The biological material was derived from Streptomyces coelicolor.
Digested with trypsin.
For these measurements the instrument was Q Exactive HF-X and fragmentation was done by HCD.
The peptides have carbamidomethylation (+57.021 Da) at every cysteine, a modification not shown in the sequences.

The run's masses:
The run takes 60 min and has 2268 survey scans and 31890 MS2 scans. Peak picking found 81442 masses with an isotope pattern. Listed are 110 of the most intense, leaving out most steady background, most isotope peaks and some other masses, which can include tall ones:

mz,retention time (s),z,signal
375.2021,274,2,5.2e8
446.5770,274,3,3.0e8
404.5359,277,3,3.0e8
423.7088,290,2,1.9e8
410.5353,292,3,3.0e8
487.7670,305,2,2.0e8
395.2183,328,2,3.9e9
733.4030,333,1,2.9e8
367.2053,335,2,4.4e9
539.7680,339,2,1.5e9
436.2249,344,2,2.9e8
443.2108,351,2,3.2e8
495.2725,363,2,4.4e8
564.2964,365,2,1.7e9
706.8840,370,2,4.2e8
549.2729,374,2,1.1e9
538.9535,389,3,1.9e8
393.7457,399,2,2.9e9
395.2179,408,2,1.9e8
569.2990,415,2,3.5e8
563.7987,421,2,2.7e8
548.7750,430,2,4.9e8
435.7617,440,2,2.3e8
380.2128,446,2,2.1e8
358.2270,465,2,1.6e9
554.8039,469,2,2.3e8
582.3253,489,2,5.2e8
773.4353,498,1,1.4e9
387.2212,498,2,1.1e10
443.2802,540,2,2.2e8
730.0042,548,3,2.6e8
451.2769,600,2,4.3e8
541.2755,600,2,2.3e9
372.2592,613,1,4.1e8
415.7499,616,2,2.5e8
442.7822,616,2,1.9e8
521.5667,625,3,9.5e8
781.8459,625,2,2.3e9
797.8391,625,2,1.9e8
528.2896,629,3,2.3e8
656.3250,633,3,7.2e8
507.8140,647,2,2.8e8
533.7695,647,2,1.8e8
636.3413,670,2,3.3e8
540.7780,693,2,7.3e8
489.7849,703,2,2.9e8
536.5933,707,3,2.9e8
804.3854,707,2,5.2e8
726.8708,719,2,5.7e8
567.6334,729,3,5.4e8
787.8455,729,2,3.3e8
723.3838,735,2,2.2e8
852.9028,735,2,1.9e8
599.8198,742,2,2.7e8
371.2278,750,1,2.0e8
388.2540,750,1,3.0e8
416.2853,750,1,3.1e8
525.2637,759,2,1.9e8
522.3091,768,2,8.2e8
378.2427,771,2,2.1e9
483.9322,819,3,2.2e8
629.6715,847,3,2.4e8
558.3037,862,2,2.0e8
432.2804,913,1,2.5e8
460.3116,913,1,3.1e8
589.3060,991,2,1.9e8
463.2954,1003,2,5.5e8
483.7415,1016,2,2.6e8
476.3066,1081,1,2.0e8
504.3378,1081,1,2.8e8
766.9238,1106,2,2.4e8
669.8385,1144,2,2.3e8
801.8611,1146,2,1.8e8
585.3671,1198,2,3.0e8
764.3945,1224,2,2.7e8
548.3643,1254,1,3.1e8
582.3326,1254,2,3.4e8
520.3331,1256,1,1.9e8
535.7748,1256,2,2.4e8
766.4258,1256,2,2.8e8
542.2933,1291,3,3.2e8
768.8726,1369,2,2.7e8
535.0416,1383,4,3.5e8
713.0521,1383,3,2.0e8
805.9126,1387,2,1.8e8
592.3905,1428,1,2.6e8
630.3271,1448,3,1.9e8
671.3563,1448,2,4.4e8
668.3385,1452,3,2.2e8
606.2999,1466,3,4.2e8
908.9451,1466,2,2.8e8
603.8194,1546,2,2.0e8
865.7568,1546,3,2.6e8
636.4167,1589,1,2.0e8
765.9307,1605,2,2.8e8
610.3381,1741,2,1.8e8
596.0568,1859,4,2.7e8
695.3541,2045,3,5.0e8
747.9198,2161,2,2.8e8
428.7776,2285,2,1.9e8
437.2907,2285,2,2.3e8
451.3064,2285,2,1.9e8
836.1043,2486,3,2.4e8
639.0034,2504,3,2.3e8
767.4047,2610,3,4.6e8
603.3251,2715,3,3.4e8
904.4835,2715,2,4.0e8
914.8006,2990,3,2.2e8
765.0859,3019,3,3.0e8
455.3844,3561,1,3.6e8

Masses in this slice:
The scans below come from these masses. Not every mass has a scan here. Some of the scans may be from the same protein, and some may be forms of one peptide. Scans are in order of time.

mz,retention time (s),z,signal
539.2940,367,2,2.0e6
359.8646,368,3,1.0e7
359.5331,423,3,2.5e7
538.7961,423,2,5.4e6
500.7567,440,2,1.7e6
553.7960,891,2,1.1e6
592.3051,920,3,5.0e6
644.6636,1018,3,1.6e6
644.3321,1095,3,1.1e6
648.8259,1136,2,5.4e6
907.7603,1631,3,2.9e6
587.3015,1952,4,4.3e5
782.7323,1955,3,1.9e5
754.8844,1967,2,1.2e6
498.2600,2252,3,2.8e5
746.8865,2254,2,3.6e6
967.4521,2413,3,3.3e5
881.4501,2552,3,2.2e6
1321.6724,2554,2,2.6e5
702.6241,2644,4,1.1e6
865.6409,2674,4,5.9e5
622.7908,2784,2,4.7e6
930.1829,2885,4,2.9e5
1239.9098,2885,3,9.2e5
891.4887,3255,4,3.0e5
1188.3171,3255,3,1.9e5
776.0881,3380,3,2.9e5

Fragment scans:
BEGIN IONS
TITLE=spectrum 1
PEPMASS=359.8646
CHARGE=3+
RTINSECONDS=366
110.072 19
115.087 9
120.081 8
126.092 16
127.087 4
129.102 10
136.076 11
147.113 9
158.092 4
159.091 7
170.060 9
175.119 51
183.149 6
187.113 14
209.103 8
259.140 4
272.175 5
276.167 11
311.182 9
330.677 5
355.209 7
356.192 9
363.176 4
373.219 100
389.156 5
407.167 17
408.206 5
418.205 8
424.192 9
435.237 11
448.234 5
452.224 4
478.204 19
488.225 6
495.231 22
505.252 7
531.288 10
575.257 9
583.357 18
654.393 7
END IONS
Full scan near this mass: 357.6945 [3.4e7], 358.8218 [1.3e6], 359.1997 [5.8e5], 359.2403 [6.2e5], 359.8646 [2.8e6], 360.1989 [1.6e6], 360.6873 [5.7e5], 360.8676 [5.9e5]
Peak assignments: {"175.12": "y1 +R", "276.17": "y2 +T", "373.22": "y3 +P", "187.11": "y3++", "583.36": "y5 +PL", "654.39": "y6 +A", "424.19": "b3 +DK(+43.01)H", "495.23": "b4 +A", "158.09": "y1-NH3", "355.21": "y3-H2O", "356.19": "y3-NH3", "407.17": "b3-NH3", "478.20": "b4-NH3", "575.26": "b5-NH3", "259.14": "a2", "209.10": "internal HA", "110.07": "immonium H"}
Possible identities: {"DK(+43.01)HAPLPTR": 0.60, "(+43.01)-DKHAPLPTR": 0.30}
The peaks do not settle the modification site.
Source protein: Decarboxylase (SCO6284, Q93S05)

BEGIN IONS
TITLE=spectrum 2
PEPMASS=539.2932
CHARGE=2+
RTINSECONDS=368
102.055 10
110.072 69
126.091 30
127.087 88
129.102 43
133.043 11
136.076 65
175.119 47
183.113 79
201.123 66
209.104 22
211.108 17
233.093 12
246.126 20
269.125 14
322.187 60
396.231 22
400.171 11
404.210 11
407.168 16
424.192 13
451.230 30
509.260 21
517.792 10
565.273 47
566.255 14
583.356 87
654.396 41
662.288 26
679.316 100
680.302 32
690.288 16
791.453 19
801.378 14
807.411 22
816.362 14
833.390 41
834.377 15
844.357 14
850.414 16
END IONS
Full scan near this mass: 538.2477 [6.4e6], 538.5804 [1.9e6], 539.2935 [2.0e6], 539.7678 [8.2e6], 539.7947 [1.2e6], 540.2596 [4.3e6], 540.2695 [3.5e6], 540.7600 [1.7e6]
Peak assignments: {"175.12": "y1 +R", "583.36": "y5", "654.40": "y6 +A", "791.45": "y7 +H", "396.23": "y7++", "424.19": "b3 +DK(+43.01)H", "269.13": "b2-H2O", "407.17": "b3-NH3", "110.07": "immonium H"}
Possible identities: {"DK(+43.01)HAPLPTR": 0.85, "another sequence or form": 0.15}
Source protein: Decarboxylase (SCO6284, Q93S05)

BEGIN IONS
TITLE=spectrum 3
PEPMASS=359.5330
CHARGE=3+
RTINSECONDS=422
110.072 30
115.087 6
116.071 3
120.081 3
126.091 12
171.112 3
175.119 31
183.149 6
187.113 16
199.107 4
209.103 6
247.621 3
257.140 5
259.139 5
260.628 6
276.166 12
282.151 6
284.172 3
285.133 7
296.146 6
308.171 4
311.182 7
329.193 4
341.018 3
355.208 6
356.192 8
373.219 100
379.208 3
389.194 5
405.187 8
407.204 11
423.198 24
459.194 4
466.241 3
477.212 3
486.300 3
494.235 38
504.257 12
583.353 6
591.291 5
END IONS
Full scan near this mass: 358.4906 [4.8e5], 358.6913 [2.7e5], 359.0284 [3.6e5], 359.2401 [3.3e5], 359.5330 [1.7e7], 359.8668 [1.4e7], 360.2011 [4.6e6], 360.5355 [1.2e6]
Against scan 2, the neutral mass is about 0.99 Da lighter. The peaks in common include scan 2's y1 and y5. Moved by the same mass: that scan's b3 to 423.20.
Peak assignments: {"175.12": "y1 +R", "276.17": "y2 +T", "373.22": "y3 +P", "187.11": "y3++", "486.30": "y4 +L", "583.35": "y5 +P", "423.20": "b3 +DK(+42.01)H", "494.24": "b4 +A", "247.62": "b4++", "591.29": "b5 +P", "296.15": "b5++", "259.14": "y2-NH3", "355.21": "y3-H2O", "356.19": "y3-NH3", "405.19": "b3-H2O", "477.21": "b4-NH3", "466.24": "a4", "171.11": "internal PT-CO", "199.11": "internal PT", "209.10": "internal HA", "308.17": "internal K(+42.01)H", "379.21": "internal K(+42.01)HA", "110.07": "immonium H", "126.09": "immonium K(ac)-NH3"}
Possible identities: {"DK(+42.01)HAPLPTR": 0.95}
Source protein: Decarboxylase (SCO6284, Q93S05)

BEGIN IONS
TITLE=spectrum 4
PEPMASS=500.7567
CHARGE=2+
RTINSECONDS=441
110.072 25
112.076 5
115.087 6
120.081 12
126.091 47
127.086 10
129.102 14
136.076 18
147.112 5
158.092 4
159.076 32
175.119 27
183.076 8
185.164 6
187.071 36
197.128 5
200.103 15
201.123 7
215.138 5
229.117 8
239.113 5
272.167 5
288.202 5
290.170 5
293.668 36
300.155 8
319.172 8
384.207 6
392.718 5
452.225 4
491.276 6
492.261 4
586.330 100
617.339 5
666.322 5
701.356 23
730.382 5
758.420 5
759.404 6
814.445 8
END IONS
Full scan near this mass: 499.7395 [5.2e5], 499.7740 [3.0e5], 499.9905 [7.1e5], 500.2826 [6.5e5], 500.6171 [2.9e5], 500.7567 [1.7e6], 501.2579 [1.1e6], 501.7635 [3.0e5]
Peak assignments: {"175.12": "y1 +R", "319.17": "y3 +GS", "586.33": "y5 +PK(+42.01)", "293.67": "y5++", "701.36": "y6 +D", "814.45": "y7 +L", "187.07": "b2 +DA", "300.16": "b3 +L", "158.09": "y1-NH3", "159.08": "a2", "201.12": "internal LD-CO", "229.12": "internal LD", "126.09": "immonium K(ac)-NH3"}
Possible identities: {"DALDPK(+42.01)GSR": 0.99}
Source protein: Oligopeptide transport integral membrane protein (SCO5476, O86571)

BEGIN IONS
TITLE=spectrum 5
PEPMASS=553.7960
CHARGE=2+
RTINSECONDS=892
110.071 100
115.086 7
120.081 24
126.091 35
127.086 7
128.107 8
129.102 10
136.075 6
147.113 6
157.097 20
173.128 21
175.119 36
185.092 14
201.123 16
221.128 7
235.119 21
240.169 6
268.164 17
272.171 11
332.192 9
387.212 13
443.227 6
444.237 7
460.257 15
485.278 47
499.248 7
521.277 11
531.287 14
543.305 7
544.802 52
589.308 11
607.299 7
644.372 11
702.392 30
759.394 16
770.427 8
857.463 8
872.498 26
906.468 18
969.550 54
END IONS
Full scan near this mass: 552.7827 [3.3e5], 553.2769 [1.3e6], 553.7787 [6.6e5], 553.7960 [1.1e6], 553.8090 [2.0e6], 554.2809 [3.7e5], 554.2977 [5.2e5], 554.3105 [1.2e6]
Peak assignments: {"147.11": "y1 +K", "332.19": "y3 +GQ", "531.29": "y5 +AQ", "644.37": "y6 +I", "759.39": "y7 +D", "906.47": "y8 +F", "201.12": "b2 +VT", "129.10": "y1-H2O", "443.23": "y4-NH3", "173.13": "a2", "120.08": "immonium F"}
Possible identities: {"VTFDIAQGQK": 0.99}
Source protein: Cold-shock protein (scoF1, Q9L0X3)

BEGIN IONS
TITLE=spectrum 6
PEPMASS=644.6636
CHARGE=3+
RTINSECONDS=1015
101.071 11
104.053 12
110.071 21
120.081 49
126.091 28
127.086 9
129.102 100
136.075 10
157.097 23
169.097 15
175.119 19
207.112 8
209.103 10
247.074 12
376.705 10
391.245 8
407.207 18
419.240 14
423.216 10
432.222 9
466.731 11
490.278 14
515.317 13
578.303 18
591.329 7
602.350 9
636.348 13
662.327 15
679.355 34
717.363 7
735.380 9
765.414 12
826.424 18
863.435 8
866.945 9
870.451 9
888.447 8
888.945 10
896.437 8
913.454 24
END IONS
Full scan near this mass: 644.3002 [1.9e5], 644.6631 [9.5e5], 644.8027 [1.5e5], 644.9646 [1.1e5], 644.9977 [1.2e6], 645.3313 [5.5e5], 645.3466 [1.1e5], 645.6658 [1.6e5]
Peak assignments: {"175.12": "y1 +R", "407.21": "y3 +TM", "578.30": "y4 +K(+43.01)", "679.36": "y5 +T", "826.42": "y6 +F", "913.45": "y7 +S", "888.45": "y16++", "157.10": "b2 +GV", "662.33": "y5-NH3", "896.44": "y7-NH3", "129.10": "a2", "169.10": "internal PA", "209.10": "internal HA", "419.24": "internal PALH", "490.28": "internal PALHA", "101.07": "immonium Q", "104.05": "immonium M", "110.07": "immonium H", "120.08": "immonium F", "888.95": "y16++ iso1"}
Possible identities: {"GVPALHATGSQSFTK(+43.01)TMR": 0.40, "another sequence or form": 0.60}
Source protein: ATP/GTP binding protein (SCO6622, O86556), if the peptide is right

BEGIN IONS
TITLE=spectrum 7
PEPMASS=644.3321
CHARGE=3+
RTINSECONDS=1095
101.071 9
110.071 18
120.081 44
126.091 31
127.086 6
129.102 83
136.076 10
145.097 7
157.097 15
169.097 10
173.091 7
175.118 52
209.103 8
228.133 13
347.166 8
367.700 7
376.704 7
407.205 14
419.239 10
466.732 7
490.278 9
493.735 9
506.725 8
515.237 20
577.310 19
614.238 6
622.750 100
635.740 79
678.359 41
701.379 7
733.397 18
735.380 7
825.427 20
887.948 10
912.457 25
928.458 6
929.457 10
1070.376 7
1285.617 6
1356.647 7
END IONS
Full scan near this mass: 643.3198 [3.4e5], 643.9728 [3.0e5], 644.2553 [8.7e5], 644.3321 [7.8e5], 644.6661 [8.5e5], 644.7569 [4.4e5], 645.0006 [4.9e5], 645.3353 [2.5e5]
Peak assignments: {"175.12": "y1 +R", "407.21": "y3 +TM", "577.31": "y4 +K(+42.01)", "678.36": "y5 +T", "825.43": "y6 +F", "912.46": "y7 +S", "1285.62": "y11", "1356.65": "y12 +A", "887.95": "y16++", "157.10": "b2 +GV", "129.10": "a2", "145.10": "internal AT-CO", "169.10": "internal PA", "173.09": "internal AT", "209.10": "internal HA", "419.24": "internal PALH", "490.28": "internal PALHA", "101.07": "immonium Q", "110.07": "immonium H", "120.08": "immonium F", "126.09": "immonium K(ac)-NH3"}
Possible identities: {"GVPALHATGSQSFTK(+42.01)TMR": 0.99}
Source protein: ATP/GTP binding protein (SCO6622, O86556)

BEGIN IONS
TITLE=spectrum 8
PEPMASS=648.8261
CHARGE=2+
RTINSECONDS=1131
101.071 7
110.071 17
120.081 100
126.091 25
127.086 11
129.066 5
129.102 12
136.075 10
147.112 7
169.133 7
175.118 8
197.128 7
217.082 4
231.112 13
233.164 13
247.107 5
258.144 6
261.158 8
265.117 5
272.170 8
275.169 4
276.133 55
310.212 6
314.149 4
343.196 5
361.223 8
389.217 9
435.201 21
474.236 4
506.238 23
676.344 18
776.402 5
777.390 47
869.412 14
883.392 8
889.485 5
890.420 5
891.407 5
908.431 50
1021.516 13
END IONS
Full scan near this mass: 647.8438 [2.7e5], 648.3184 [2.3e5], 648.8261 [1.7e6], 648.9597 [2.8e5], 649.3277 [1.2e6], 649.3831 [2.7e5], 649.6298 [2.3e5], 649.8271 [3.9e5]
Peak assignments: {"147.11": "y1 +K", "275.17": "y2 +Q", "435.20": "y3 +C", "506.24": "y4 +A", "676.34": "y5 +K(+42.01)", "777.39": "y6 +T", "908.43": "y7 +M", "1021.52": "y8 +L", "129.07": "b2 +GA", "276.13": "b3 +F", "389.22": "b4 +L", "129.10": "y1-H2O", "258.14": "y2-NH3", "890.42": "y7-H2O", "891.41": "y7-NH3", "101.07": "a2", "361.22": "a4", "233.16": "internal FL-CO", "261.16": "internal FL", "343.20": "internal TK(+42.01)A", "474.24": "internal MTK(+42.01)A", "120.08": "immonium F", "126.09": "immonium K(ac)-NH3"}
Possible identities: {"GAFLMTK(+42.01)ACQK": 0.99}
Source protein: 3-oxoacyl-[acyl-carrier protein] reductase (fabG3, Q9K3Y7)

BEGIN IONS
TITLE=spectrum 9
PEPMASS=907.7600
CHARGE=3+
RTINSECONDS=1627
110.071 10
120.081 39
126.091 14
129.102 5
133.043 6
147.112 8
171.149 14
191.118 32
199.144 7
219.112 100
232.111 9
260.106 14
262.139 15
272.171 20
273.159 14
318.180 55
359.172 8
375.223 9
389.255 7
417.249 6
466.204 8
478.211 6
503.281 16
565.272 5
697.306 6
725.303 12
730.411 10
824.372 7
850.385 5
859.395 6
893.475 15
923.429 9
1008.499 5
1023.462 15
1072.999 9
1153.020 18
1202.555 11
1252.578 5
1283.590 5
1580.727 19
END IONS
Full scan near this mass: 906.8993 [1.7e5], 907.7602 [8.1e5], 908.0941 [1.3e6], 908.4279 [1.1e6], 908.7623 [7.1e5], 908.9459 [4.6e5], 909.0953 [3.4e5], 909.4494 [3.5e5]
Peak assignments: {"147.11": "y1 +K", "262.14": "y2 +D", "375.22": "y3 +I", "503.28": "y5 +GA", "730.41": "y7 +GK(+42.01)", "893.48": "y8 +Y", "1008.50": "y9 +D", "1283.59": "y12 +GSM", "1580.73": "y15 +PAE", "859.40": "y16++ +H", "923.43": "y18++ +GA", "1023.46": "y20++ +AE", "1073.00": "y21++ +V", "1153.02": "y22++ +C", "1202.56": "y23++ +V", "219.11": "b2 +FA", "318.18": "b3 +V", "417.25": "b4 +V", "129.10": "y1-H2O", "850.39": "y16-H2O++", "191.12": "a2", "389.26": "a4", "171.15": "internal VV-CO", "199.14": "internal VV", "232.11": "internal VC-CO", "260.11": "internal VC", "359.17": "internal VVC", "110.07": "immonium H", "120.08": "immonium F", "126.09": "immonium K(ac)-NH3", "133.04": "immonium C(cam)"}
Possible identities: {"FAVVCVAEGAHPAEGSMDYGK(+42.01)GAIDK": 0.99}
Source protein: ATP-dependent 6-phosphofructokinase 2 (pfkA2, Q9L1L8)

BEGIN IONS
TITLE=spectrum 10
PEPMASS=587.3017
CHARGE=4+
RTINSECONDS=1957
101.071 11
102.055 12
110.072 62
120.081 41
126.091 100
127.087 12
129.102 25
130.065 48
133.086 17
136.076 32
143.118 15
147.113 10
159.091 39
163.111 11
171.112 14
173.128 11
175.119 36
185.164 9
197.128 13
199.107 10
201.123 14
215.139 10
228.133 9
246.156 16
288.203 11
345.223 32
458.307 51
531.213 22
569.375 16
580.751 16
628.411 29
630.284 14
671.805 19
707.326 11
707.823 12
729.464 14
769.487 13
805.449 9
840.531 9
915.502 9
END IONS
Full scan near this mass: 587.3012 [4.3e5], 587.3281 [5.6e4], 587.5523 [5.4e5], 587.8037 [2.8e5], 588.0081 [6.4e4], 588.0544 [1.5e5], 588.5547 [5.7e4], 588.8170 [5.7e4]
Peak assignments: {"175.12": "y1 +R", "246.16": "y2 +A", "345.22": "y3 +V", "458.31": "y4 +L", "628.41": "y5 +K(+42.01)", "729.46": "y6 +T", "531.21": "b10++", "580.75": "b11++ +V", "630.28": "b12++ +V", "671.81": "b13-H2O++", "707.33": "b14-H2O++", "171.11": "internal VA", "173.13": "internal VT-CO", "201.12": "internal VT", "102.06": "immonium E", "110.07": "immonium H", "126.09": "immonium K(ac)-NH3", "143.12": "immonium K(ac)", "159.09": "immonium W", "707.82": "b14-H2O++ iso1"}
Possible identities: {"GEVHDEAGEHVVTAWTK(+42.01)LVAR": 0.90}
Source protein: UPF0336 protein SCO4636 (SCO4636, Q9L0M4)

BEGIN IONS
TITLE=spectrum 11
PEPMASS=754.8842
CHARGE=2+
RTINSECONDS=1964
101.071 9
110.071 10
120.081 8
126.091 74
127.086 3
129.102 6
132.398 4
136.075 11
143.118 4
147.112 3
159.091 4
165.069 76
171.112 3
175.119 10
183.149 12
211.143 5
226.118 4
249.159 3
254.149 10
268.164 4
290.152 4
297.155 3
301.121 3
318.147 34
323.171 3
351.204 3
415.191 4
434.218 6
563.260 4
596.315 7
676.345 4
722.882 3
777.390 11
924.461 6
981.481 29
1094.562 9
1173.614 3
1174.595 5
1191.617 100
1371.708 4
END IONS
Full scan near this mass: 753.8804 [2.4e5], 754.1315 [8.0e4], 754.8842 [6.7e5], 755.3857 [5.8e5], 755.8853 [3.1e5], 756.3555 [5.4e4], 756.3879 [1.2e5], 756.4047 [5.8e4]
Peak assignments: {"175.12": "y1 +R", "434.22": "y3 +QM", "563.26": "y4 +E", "676.35": "y5 +L", "777.39": "y6 +T", "924.46": "y7 +F", "981.48": "y8 +G", "1094.56": "y9 +L", "1191.62": "y10 +P", "596.32": "y10++", "318.15": "b2 +M(+15.99)K(+42.01)", "1173.61": "y10-H2O", "1174.60": "y10-NH3", "254.15": "b2-CH4SO", "301.12": "b2-NH3", "351.20": "b3-CH4SO", "290.15": "a2", "722.88": "precursor-CH4SO++", "171.11": "internal LG", "183.15": "internal PL-CO", "211.14": "internal PL", "268.16": "internal K(+42.01)P", "101.07": "immonium Q", "120.08": "immonium F", "126.09": "immonium K(ac)-NH3", "143.12": "immonium K(ac)"}
Possible identities: {"M(+15.99)K(+42.01)PLGFTLEQMR": 0.99}
Source protein: MerR-family transcriptional regulator (SCO3275, Q9X8E8)

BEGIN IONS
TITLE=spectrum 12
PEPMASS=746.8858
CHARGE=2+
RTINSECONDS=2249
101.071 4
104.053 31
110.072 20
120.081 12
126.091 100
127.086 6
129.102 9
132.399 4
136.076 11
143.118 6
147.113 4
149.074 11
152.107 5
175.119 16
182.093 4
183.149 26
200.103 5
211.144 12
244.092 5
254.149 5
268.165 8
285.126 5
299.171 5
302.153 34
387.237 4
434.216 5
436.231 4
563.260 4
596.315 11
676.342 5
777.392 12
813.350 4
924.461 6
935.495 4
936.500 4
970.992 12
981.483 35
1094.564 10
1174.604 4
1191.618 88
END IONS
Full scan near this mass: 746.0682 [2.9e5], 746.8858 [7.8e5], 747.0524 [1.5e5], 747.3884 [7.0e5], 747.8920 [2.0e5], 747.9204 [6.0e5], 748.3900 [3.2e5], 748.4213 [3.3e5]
Relative to scan 11, the neutral mass is about 16.00 Da lighter. The peaks in common include scan 11's y4, y5, y6, y7, y8, y9, y10 and y10++. Moved by the same mass: scan 11's b2 to 302.15.
Peak assignments: {"175.12": "y1 +R", "434.22": "y3 +QM", "563.26": "y4 +E", "676.34": "y5 +L", "777.39": "y6 +T", "924.46": "y7 +F", "981.48": "y8 +G", "1094.56": "y9 +L", "1191.62": "y10 +P", "596.32": "y10++", "302.15": "b2 +MK(+42.01)", "1174.60": "y10-NH3", "285.13": "b2-NH3", "183.15": "internal PL-CO", "211.14": "internal PL", "268.17": "internal K(+42.01)P", "101.07": "immonium Q", "104.05": "immonium M", "120.08": "immonium F", "126.09": "immonium K(ac)-NH3", "143.12": "immonium K(ac)"}
Possible identities: {"MK(+42.01)PLGFTLEQMR": 0.99}
Source protein: MerR-family transcriptional regulator (SCO3275, Q9X8E8)

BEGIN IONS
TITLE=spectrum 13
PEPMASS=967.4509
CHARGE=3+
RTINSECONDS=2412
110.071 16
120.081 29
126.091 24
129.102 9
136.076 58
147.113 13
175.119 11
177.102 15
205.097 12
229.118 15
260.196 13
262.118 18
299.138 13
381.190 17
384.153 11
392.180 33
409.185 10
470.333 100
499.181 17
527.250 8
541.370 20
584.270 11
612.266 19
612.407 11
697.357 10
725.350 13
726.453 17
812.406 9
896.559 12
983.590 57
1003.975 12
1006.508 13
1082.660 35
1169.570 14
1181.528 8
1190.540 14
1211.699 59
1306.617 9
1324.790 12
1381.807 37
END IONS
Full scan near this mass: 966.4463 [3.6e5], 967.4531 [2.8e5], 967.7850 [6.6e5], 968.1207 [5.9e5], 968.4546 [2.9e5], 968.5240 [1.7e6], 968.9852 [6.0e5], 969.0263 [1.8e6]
Peak assignments: {"175.12": "y1 +R", "1006.51": "y9", "1169.57": "y10 +Y", "1306.62": "y11 +H", "812.41": "y14++ +VFA", "1003.98": "y19++", "205.10": "b2 +GF", "262.12": "b3 +G", "409.19": "b4 +F", "1181.53": "y22-NH3++", "177.10": "a2", "381.19": "a4", "110.07": "immonium H", "120.08": "immonium F", "136.08": "immonium Y"}
Possible identities: {"GFGFIEQDGGGPDVFAHYSNINAQGFR": 0.90}
Source protein: Cold-shock protein (scoF1, Q9L0X3)

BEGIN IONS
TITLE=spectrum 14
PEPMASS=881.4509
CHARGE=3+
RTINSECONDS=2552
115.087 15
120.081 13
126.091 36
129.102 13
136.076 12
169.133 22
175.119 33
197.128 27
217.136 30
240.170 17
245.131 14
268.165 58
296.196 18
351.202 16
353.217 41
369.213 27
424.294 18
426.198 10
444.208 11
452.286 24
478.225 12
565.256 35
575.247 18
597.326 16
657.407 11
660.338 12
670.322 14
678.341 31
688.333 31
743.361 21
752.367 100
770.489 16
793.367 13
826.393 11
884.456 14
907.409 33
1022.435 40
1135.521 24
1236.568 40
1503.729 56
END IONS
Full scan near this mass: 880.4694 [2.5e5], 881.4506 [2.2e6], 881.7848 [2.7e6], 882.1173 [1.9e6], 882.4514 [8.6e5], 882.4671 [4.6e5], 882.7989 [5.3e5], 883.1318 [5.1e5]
Peak assignments: {"175.12": "y1 +R", "478.23": "y4 +STD", "565.26": "y5 +S", "678.34": "y6 +I", "793.37": "y7 +D", "907.41": "y8 +N", "1022.44": "y9 +D", "1135.52": "y10 +I", "1236.57": "y11 +T", "1503.73": "y13 +PK(+42.01)", "752.37": "y13++", "245.13": "b2 +ML", "575.25": "b6", "688.33": "b7 +L", "884.46": "b9 +PV", "743.36": "y13-H2O++", "670.32": "b7-H2O", "217.14": "a2", "660.34": "a7", "169.13": "internal PV-CO", "197.13": "internal PV", "240.17": "internal PK(+42.01)-CO", "268.17": "internal PK(+42.01)", "296.20": "internal PVV", "351.20": "internal PK(+42.01)T-H2O", "353.22": "internal PVVG", "369.21": "internal PK(+42.01)T", "444.21": "internal TIDN", "452.29": "internal PVVGV", "597.33": "internal PK(+42.01)TID", "126.09": "immonium K(ac)-NH3"}
Possible identities: {"MLSDAGLPVVGVPK(+42.01)TIDNDISSTDR": 0.99}
Source protein: ATP-dependent 6-phosphofructokinase 2 (pfkA2, Q9L1L8)

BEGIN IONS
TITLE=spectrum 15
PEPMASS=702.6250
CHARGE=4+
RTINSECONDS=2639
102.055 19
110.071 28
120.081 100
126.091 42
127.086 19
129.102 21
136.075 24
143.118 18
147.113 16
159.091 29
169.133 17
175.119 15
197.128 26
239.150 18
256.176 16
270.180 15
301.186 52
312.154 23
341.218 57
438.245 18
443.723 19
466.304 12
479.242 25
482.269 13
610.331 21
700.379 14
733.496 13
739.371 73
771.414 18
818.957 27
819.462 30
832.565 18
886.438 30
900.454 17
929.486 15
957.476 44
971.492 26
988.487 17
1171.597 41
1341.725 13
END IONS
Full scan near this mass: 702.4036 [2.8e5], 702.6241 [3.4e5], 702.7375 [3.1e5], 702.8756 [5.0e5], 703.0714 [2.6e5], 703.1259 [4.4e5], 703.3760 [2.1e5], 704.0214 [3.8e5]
Peak assignments: {"147.11": "y1 +K", "301.19": "y3 +PG", "438.25": "y4 +H", "700.38": "y6 +YV", "771.41": "y7 +A", "900.45": "y8 +E", "971.49": "y9 +A", "818.96": "y15++", "256.18": "b2 +VR", "482.27": "b4 +PE", "610.33": "b5 +Q", "739.37": "b6 +E", "886.44": "b7 +F", "443.72": "b7++", "957.48": "b8 +A", "479.24": "b8++", "129.10": "y1-H2O", "239.15": "b2-NH3", "120.08": "b2-NH3++", "929.49": "a8", "169.13": "internal PV-CO", "197.13": "internal PV", "270.18": "internal VK(+42.01)", "312.15": "internal VDP", "466.30": "internal PVVK(+42.01)", "102.06": "immonium E", "110.07": "immonium H", "126.09": "immonium K(ac)-NH3", "136.08": "immonium Y", "143.12": "immonium K(ac)", "819.46": "y15++ iso1"}
Possible identities: {"VRPEQEFAVDPVVK(+42.01)SLAEAYVHPGK": 0.99}
Source protein: Acetyltransferase (SCO4279, Q9KXW2)

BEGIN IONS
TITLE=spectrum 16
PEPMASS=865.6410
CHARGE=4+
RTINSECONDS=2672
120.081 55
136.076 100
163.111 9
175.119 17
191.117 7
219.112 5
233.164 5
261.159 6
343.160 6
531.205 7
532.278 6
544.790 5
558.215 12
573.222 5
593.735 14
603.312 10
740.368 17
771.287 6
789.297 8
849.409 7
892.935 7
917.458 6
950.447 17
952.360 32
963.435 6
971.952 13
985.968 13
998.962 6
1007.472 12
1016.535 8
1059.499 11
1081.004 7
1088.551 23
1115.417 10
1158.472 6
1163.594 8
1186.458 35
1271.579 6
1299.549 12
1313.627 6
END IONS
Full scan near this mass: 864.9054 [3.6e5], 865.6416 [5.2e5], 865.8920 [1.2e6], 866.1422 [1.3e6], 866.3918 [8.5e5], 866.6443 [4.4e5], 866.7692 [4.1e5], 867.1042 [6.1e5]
Peak assignments: none made
Possible identities: not identified

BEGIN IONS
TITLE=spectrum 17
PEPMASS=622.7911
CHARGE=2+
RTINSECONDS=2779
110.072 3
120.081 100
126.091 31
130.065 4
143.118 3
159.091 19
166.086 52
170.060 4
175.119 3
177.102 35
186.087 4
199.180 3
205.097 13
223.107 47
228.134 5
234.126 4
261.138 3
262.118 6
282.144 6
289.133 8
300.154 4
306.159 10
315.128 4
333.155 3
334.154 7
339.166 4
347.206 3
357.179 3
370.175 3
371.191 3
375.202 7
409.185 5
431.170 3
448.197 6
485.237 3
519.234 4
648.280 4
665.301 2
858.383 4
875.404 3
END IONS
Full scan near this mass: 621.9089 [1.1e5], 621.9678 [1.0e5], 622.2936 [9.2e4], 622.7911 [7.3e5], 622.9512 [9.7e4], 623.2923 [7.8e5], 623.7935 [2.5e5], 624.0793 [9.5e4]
Peak assignments: {"166.09": "y1 +F", "223.11": "y2 +G", "370.18": "y3 +F", "334.15": "b2 +WF", "448.20": "b3 +N", "519.23": "b4 +A", "648.28": "b5 +E", "875.40": "b7 +K(+42.01)G", "205.10": "y2-H2O", "409.19": "y4-H2O", "431.17": "b3-NH3", "858.38": "b7-NH3", "306.16": "a2", "186.09": "internal NA", "228.13": "internal K(+42.01)G", "262.12": "internal FN", "282.14": "internal EK(+42.01)-H2O", "300.15": "internal EK(+42.01)", "315.13": "internal NAE", "333.16": "internal FNA", "339.17": "internal EK(+42.01)G-H2O", "357.18": "internal EK(+42.01)G", "371.19": "internal AEK(+42.01)", "375.20": "internal K(+42.01)GF", "485.24": "internal NAEK(+42.01)", "120.08": "immonium F", "126.09": "immonium K(ac)-NH3", "143.12": "immonium K(ac)", "159.09": "immonium W"}
Possible identities: {"WFNAEK(+42.01)GFGF": 0.99}
Source protein: Cold-shock protein (scoF1, Q9L0X3)

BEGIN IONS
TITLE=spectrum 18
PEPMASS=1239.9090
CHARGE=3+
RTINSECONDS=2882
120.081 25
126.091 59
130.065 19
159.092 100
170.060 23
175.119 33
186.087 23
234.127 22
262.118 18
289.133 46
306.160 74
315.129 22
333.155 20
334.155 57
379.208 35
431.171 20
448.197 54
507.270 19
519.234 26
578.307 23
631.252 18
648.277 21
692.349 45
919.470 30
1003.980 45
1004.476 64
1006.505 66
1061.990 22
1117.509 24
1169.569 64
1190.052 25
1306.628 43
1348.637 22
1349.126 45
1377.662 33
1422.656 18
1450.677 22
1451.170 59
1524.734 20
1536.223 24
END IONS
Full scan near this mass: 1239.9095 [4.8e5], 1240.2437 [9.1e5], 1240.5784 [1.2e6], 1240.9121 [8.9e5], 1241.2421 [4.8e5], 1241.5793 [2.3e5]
Against scan 17, the neutral mass is about 2473.14 Da heavier. The peaks in common include that scan's b2, b3, b4 and b5.
Peak assignments: {"175.12": "y1 +R", "379.21": "y3 +GF", "507.27": "y4 +Q", "578.31": "y5 +A", "692.35": "y6 +N", "919.47": "y8 +NI", "1006.51": "y9 +S", "1169.57": "y10 +Y", "1306.63": "y11 +H", "1377.66": "y12 +A", "1524.73": "y13 +F", "1003.98": "y19++", "1190.05": "y22++ +EQD", "1348.64": "y25++ +GFI", "1450.68": "y27++ +GF", "334.16": "b2 +WF", "448.20": "b3 +N", "519.23": "b4 +A", "648.28": "b5 +E", "431.17": "b3-NH3", "631.25": "b5-NH3", "306.16": "a2", "186.09": "internal NA", "262.12": "internal FN", "315.13": "internal NAE", "333.16": "internal FNA", "120.08": "immonium F", "126.09": "immonium K(ac)-NH3", "159.09": "immonium W", "1004.48": "y19++ iso1", "1451.17": "y27++ iso1"}
Possible identities: {"WFNAEK(+42.01)GFGFIEQDGGGPDVFAHYSNINAQGFR": 0.99}
Source protein: Cold-shock protein (scoF1, Q9L0X3)

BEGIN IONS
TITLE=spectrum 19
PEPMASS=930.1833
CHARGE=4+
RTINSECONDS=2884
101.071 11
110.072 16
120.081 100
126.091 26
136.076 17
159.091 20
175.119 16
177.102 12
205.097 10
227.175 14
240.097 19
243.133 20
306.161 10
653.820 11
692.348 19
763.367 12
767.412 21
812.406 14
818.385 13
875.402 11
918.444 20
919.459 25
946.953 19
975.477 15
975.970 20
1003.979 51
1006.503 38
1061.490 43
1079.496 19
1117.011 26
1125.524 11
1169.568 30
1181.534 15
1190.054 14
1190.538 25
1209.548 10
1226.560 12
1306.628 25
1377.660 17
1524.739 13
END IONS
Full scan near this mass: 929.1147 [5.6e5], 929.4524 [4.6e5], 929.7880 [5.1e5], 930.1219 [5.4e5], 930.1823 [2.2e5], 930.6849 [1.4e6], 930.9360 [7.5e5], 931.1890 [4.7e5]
Same neutral mass as scan 18, in a different charge state and at about the same time. The peaks in common include that scan's y6, y9, y10, y11, y12, y13, y19++ and y22++.
Peak assignments: {"175.12": "y1 +R", "692.35": "y6", "1006.50": "y9 +SNI", "1169.57": "y10 +Y", "1306.63": "y11 +H", "653.82": "y11++", "1377.66": "y12 +A", "1524.74": "y13 +F", "812.41": "y14++ +V", "918.44": "y16++ +PD", "946.95": "y17++ +G", "975.48": "y18++ +G", "1003.98": "y19++ +G", "1061.49": "y20++ +D", "1125.52": "y21++ +Q", "1190.05": "y22++ +E", "818.39": "b6", "875.40": "b7 +G", "1079.50": "b9 +FG", "1226.56": "b10 +F", "1117.01": "y21-NH3++", "1181.53": "y22-NH3++", "1209.55": "b10-NH3", "306.16": "a2", "177.10": "internal GF-CO", "205.10": "internal GF", "243.13": "internal IE", "101.07": "immonium Q", "110.07": "immonium H", "120.08": "immonium F", "126.09": "immonium K(ac)-NH3", "136.08": "immonium Y", "159.09": "immonium W", "975.97": "y18++ iso1"}
Possible identities: {"WFNAEK(+42.01)GFGFIEQDGGGPDVFAHYSNINAQGFR": 0.98}
Source protein: Cold-shock protein (scoF1, Q9L0X3)

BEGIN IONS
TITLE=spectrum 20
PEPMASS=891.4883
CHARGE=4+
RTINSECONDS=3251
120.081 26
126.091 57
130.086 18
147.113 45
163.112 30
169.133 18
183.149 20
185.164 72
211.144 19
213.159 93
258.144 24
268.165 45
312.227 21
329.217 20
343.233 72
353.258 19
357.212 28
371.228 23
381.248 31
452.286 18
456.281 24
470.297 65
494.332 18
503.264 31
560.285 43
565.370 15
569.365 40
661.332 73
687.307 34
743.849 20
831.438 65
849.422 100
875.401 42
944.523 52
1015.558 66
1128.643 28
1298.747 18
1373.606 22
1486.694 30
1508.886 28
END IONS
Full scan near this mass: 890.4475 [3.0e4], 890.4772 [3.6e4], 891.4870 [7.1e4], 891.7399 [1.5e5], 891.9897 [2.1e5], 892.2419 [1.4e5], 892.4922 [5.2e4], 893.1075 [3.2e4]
Peak assignments: {"147.11": "y1 +K", "343.23": "y3 +PV", "503.26": "y4 +C", "560.29": "y5 +G", "661.33": "y6 +T", "831.44": "y7 +K(+42.01)", "944.52": "y8 +L", "1015.56": "y9 +A", "1128.64": "y10 +L", "1298.75": "y12 +GL", "1508.89": "y14 +PL", "213.16": "b2 +IV", "312.23": "b3 +V", "470.30": "b5 +TG", "569.37": "b6 +V", "130.09": "y1-NH3", "452.29": "b5-H2O", "185.16": "a2", "183.15": "internal LP-CO", "211.14": "internal LP", "258.14": "internal VTG", "268.17": "internal PLG", "357.21": "internal VVTG", "381.25": "internal LPLG", "456.28": "internal ALK(+42.01)T", "494.33": "internal PLGLL", "565.37": "internal PLGLLA", "120.08": "immonium F", "126.09": "immonium K(ac)-NH3"}
Possible identities: {"IVVTGVPGATADREDQGFQLPLGLLALK(+42.01)TGCPVK": 0.90}
Source protein: Oxidoreductase (SCO2940, Q9L1R8)

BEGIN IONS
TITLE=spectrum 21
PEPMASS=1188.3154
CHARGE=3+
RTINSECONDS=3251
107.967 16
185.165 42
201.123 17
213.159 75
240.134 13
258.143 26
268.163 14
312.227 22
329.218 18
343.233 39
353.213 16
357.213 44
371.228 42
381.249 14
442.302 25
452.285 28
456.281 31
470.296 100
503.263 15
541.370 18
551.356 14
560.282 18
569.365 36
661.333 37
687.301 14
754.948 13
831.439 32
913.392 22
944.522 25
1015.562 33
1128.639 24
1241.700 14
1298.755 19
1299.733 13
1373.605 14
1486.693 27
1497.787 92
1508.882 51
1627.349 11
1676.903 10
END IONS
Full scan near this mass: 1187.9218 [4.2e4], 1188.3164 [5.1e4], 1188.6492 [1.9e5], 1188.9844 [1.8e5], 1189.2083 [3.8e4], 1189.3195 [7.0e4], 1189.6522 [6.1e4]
The same neutral mass as scan 20, in a different charge state and at about the same time. Recurring here: that scan's y5, y6, y7, y8, y9, y10, y12 and y14.
Peak assignments: {"343.23": "y3 +PVK", "503.26": "y4 +C", "560.28": "y5 +G", "661.33": "y6 +T", "831.44": "y7 +K(+42.01)", "944.52": "y8 +L", "1015.56": "y9 +A", "1128.64": "y10 +L", "1298.76": "y12 +GL", "1508.88": "y14 +PL", "754.95": "y14++", "1497.79": "y28++", "213.16": "b2 +IV", "312.23": "b3 +V", "470.30": "b5 +TG", "569.37": "b6 +V", "452.29": "b5-H2O", "551.36": "b6-H2O", "185.17": "a2", "442.30": "a5", "541.37": "a6", "201.12": "internal VT", "240.13": "internal VTG-H2O", "258.14": "internal VTG", "268.16": "internal PLG", "357.21": "internal VVTG", "381.25": "internal LPLG", "456.28": "internal ALK(+42.01)T"}
Possible identities: {"IVVTGVPGATADREDQGFQLPLGLLALK(+42.01)TGCPVK": 0.90}
Source protein: Oxidoreductase (SCO2940, Q9L1R8)

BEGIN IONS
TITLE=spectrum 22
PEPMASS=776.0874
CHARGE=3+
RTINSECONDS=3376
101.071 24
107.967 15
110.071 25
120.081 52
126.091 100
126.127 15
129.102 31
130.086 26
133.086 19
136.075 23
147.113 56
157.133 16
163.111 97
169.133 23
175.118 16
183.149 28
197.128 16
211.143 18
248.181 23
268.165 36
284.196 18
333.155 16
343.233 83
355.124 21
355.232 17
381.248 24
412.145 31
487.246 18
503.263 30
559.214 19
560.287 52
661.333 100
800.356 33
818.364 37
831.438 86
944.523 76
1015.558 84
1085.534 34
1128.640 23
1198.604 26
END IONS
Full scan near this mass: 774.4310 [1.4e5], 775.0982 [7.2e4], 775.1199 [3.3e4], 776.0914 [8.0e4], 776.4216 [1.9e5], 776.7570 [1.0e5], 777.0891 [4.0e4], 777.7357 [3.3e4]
Relative to scan 20, this peptide measures about 1236.68 Da lighter. The peaks in common include that scan's y3, y4, y5, y6, y7, y8, y9 and y10.
Peak assignments: {"147.11": "y1 +K", "343.23": "y3 +PV", "503.26": "y4 +C", "560.29": "y5 +G", "661.33": "y6 +T", "831.44": "y7 +K(+42.01)", "944.52": "y8 +L", "1015.56": "y9 +A", "1128.64": "y10 +L", "818.36": "b7", "1085.53": "b10 +PLG", "1198.60": "b11 +L", "129.10": "y1-H2O", "130.09": "y1-NH3", "355.12": "b3-H2O", "412.15": "b4-H2O", "559.21": "b5-H2O", "800.36": "b7-H2O", "169.13": "internal PV-CO", "183.15": "internal LP-CO", "197.13": "internal PV", "211.14": "internal LP", "268.17": "internal PLG", "284.20": "internal LK(+42.01)", "333.16": "internal QGF", "355.23": "internal ALK(+42.01)", "381.25": "internal LPLG", "101.07": "immonium Q", "120.08": "immonium F", "126.09": "immonium K(ac)-NH3"}
Possible identities: {"EDQGFQLPLGLLALK(+42.01)TGCPVK": 0.99}
Source protein: Oxidoreductase (SCO2940, Q9L1R8)

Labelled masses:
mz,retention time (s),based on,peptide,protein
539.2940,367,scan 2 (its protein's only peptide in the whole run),DK(+43.01)HAPLPTR,Decarboxylase (Q93S05) (rests on one peptide)
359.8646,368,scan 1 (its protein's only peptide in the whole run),DK(+43.01)HAPLPTR (site uncertain),Decarboxylase (Q93S05) (rests on one peptide)
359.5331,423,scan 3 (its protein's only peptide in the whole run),DK(+42.01)HAPLPTR,Decarboxylase (Q93S05) (rests on one peptide)
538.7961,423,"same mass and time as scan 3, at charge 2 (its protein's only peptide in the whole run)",DK(+42.01)HAPLPTR,Decarboxylase (Q93S05) (rests on one peptide)
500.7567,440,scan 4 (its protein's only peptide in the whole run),DALDPK(+42.01)GSR,Oligopeptide transport integral membrane protein (O86571) (rests on one peptide)
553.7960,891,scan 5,VTFDIAQGQK,scoF1
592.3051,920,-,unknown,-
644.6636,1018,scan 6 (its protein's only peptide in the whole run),GVPALHATGSQSFTK(+43.01)TMR (only a guess),"ATP/GTP binding protein (O86556), if the peptide is right (rests on one peptide)"
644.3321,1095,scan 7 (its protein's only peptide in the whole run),GVPALHATGSQSFTK(+42.01)TMR,ATP/GTP binding protein (O86556) (rests on one peptide)
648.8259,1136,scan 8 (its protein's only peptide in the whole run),GAFLMTK(+42.01)ACQK,fabG3 (rests on one peptide)
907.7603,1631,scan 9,FAVVCVAEGAHPAEGSMDYGK(+42.01)GAIDK,pfkA2
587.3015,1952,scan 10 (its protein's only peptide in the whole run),GEVHDEAGEHVVTAWTK(+42.01)LVAR,SCO4636 (rests on one peptide)
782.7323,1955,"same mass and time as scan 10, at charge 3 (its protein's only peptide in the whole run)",GEVHDEAGEHVVTAWTK(+42.01)LVAR,SCO4636 (rests on one peptide)
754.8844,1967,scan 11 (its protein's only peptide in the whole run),M(+15.99)K(+42.01)PLGFTLEQMR,MerR-family transcriptional regulator (Q9X8E8) (rests on one peptide)
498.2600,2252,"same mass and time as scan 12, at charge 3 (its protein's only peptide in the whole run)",MK(+42.01)PLGFTLEQMR,MerR-family transcriptional regulator (Q9X8E8) (rests on one peptide)
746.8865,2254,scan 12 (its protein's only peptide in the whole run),MK(+42.01)PLGFTLEQMR,MerR-family transcriptional regulator (Q9X8E8) (rests on one peptide)
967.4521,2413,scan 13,GFGFIEQDGGGPDVFAHYSNINAQGFR,scoF1
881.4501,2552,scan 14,MLSDAGLPVVGVPK(+42.01)TIDNDISSTDR,pfkA2
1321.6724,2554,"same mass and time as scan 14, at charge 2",MLSDAGLPVVGVPK(+42.01)TIDNDISSTDR,pfkA2
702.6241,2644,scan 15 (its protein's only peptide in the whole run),VRPEQEFAVDPVVK(+42.01)SLAEAYVHPGK,Acetyltransferase (Q9KXW2) (rests on one peptide)
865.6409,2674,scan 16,unknown,-
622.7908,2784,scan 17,WFNAEK(+42.01)GFGF,scoF1
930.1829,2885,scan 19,WFNAEK(+42.01)GFGFIEQDGGGPDVFAHYSNINAQGFR,scoF1
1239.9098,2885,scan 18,WFNAEK(+42.01)GFGFIEQDGGGPDVFAHYSNINAQGFR,scoF1
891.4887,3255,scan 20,IVVTGVPGATADREDQGFQLPLGLLALK(+42.01)TGCPVK,Oxidoreductase (Q9L1R8)
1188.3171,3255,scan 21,IVVTGVPGATADREDQGFQLPLGLLALK(+42.01)TGCPVK,Oxidoreductase (Q9L1R8)
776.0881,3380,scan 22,EDQGFQLPLGLLALK(+42.01)TGCPVK,Oxidoreductase (Q9L1R8)

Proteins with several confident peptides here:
- Scans 5, 13, 17, 18 and 19: 4 peptides of Cold-shock protein (scoF1, Q9L0X3). These scans cover residues 8-40 and 48-57 of its 67 residues.
- Scans 9 and 14: 2 peptides of ATP-dependent 6-phosphofructokinase 2 (pfkA2, Q9L1L8). These scans cover residues 111-135 and 215-240 of its 341 residues.
- Scans 20, 21 and 22: 2 peptides of Oxidoreductase (SCO2940, Q9L1R8). These scans cover residues 246-279 of its 773 residues.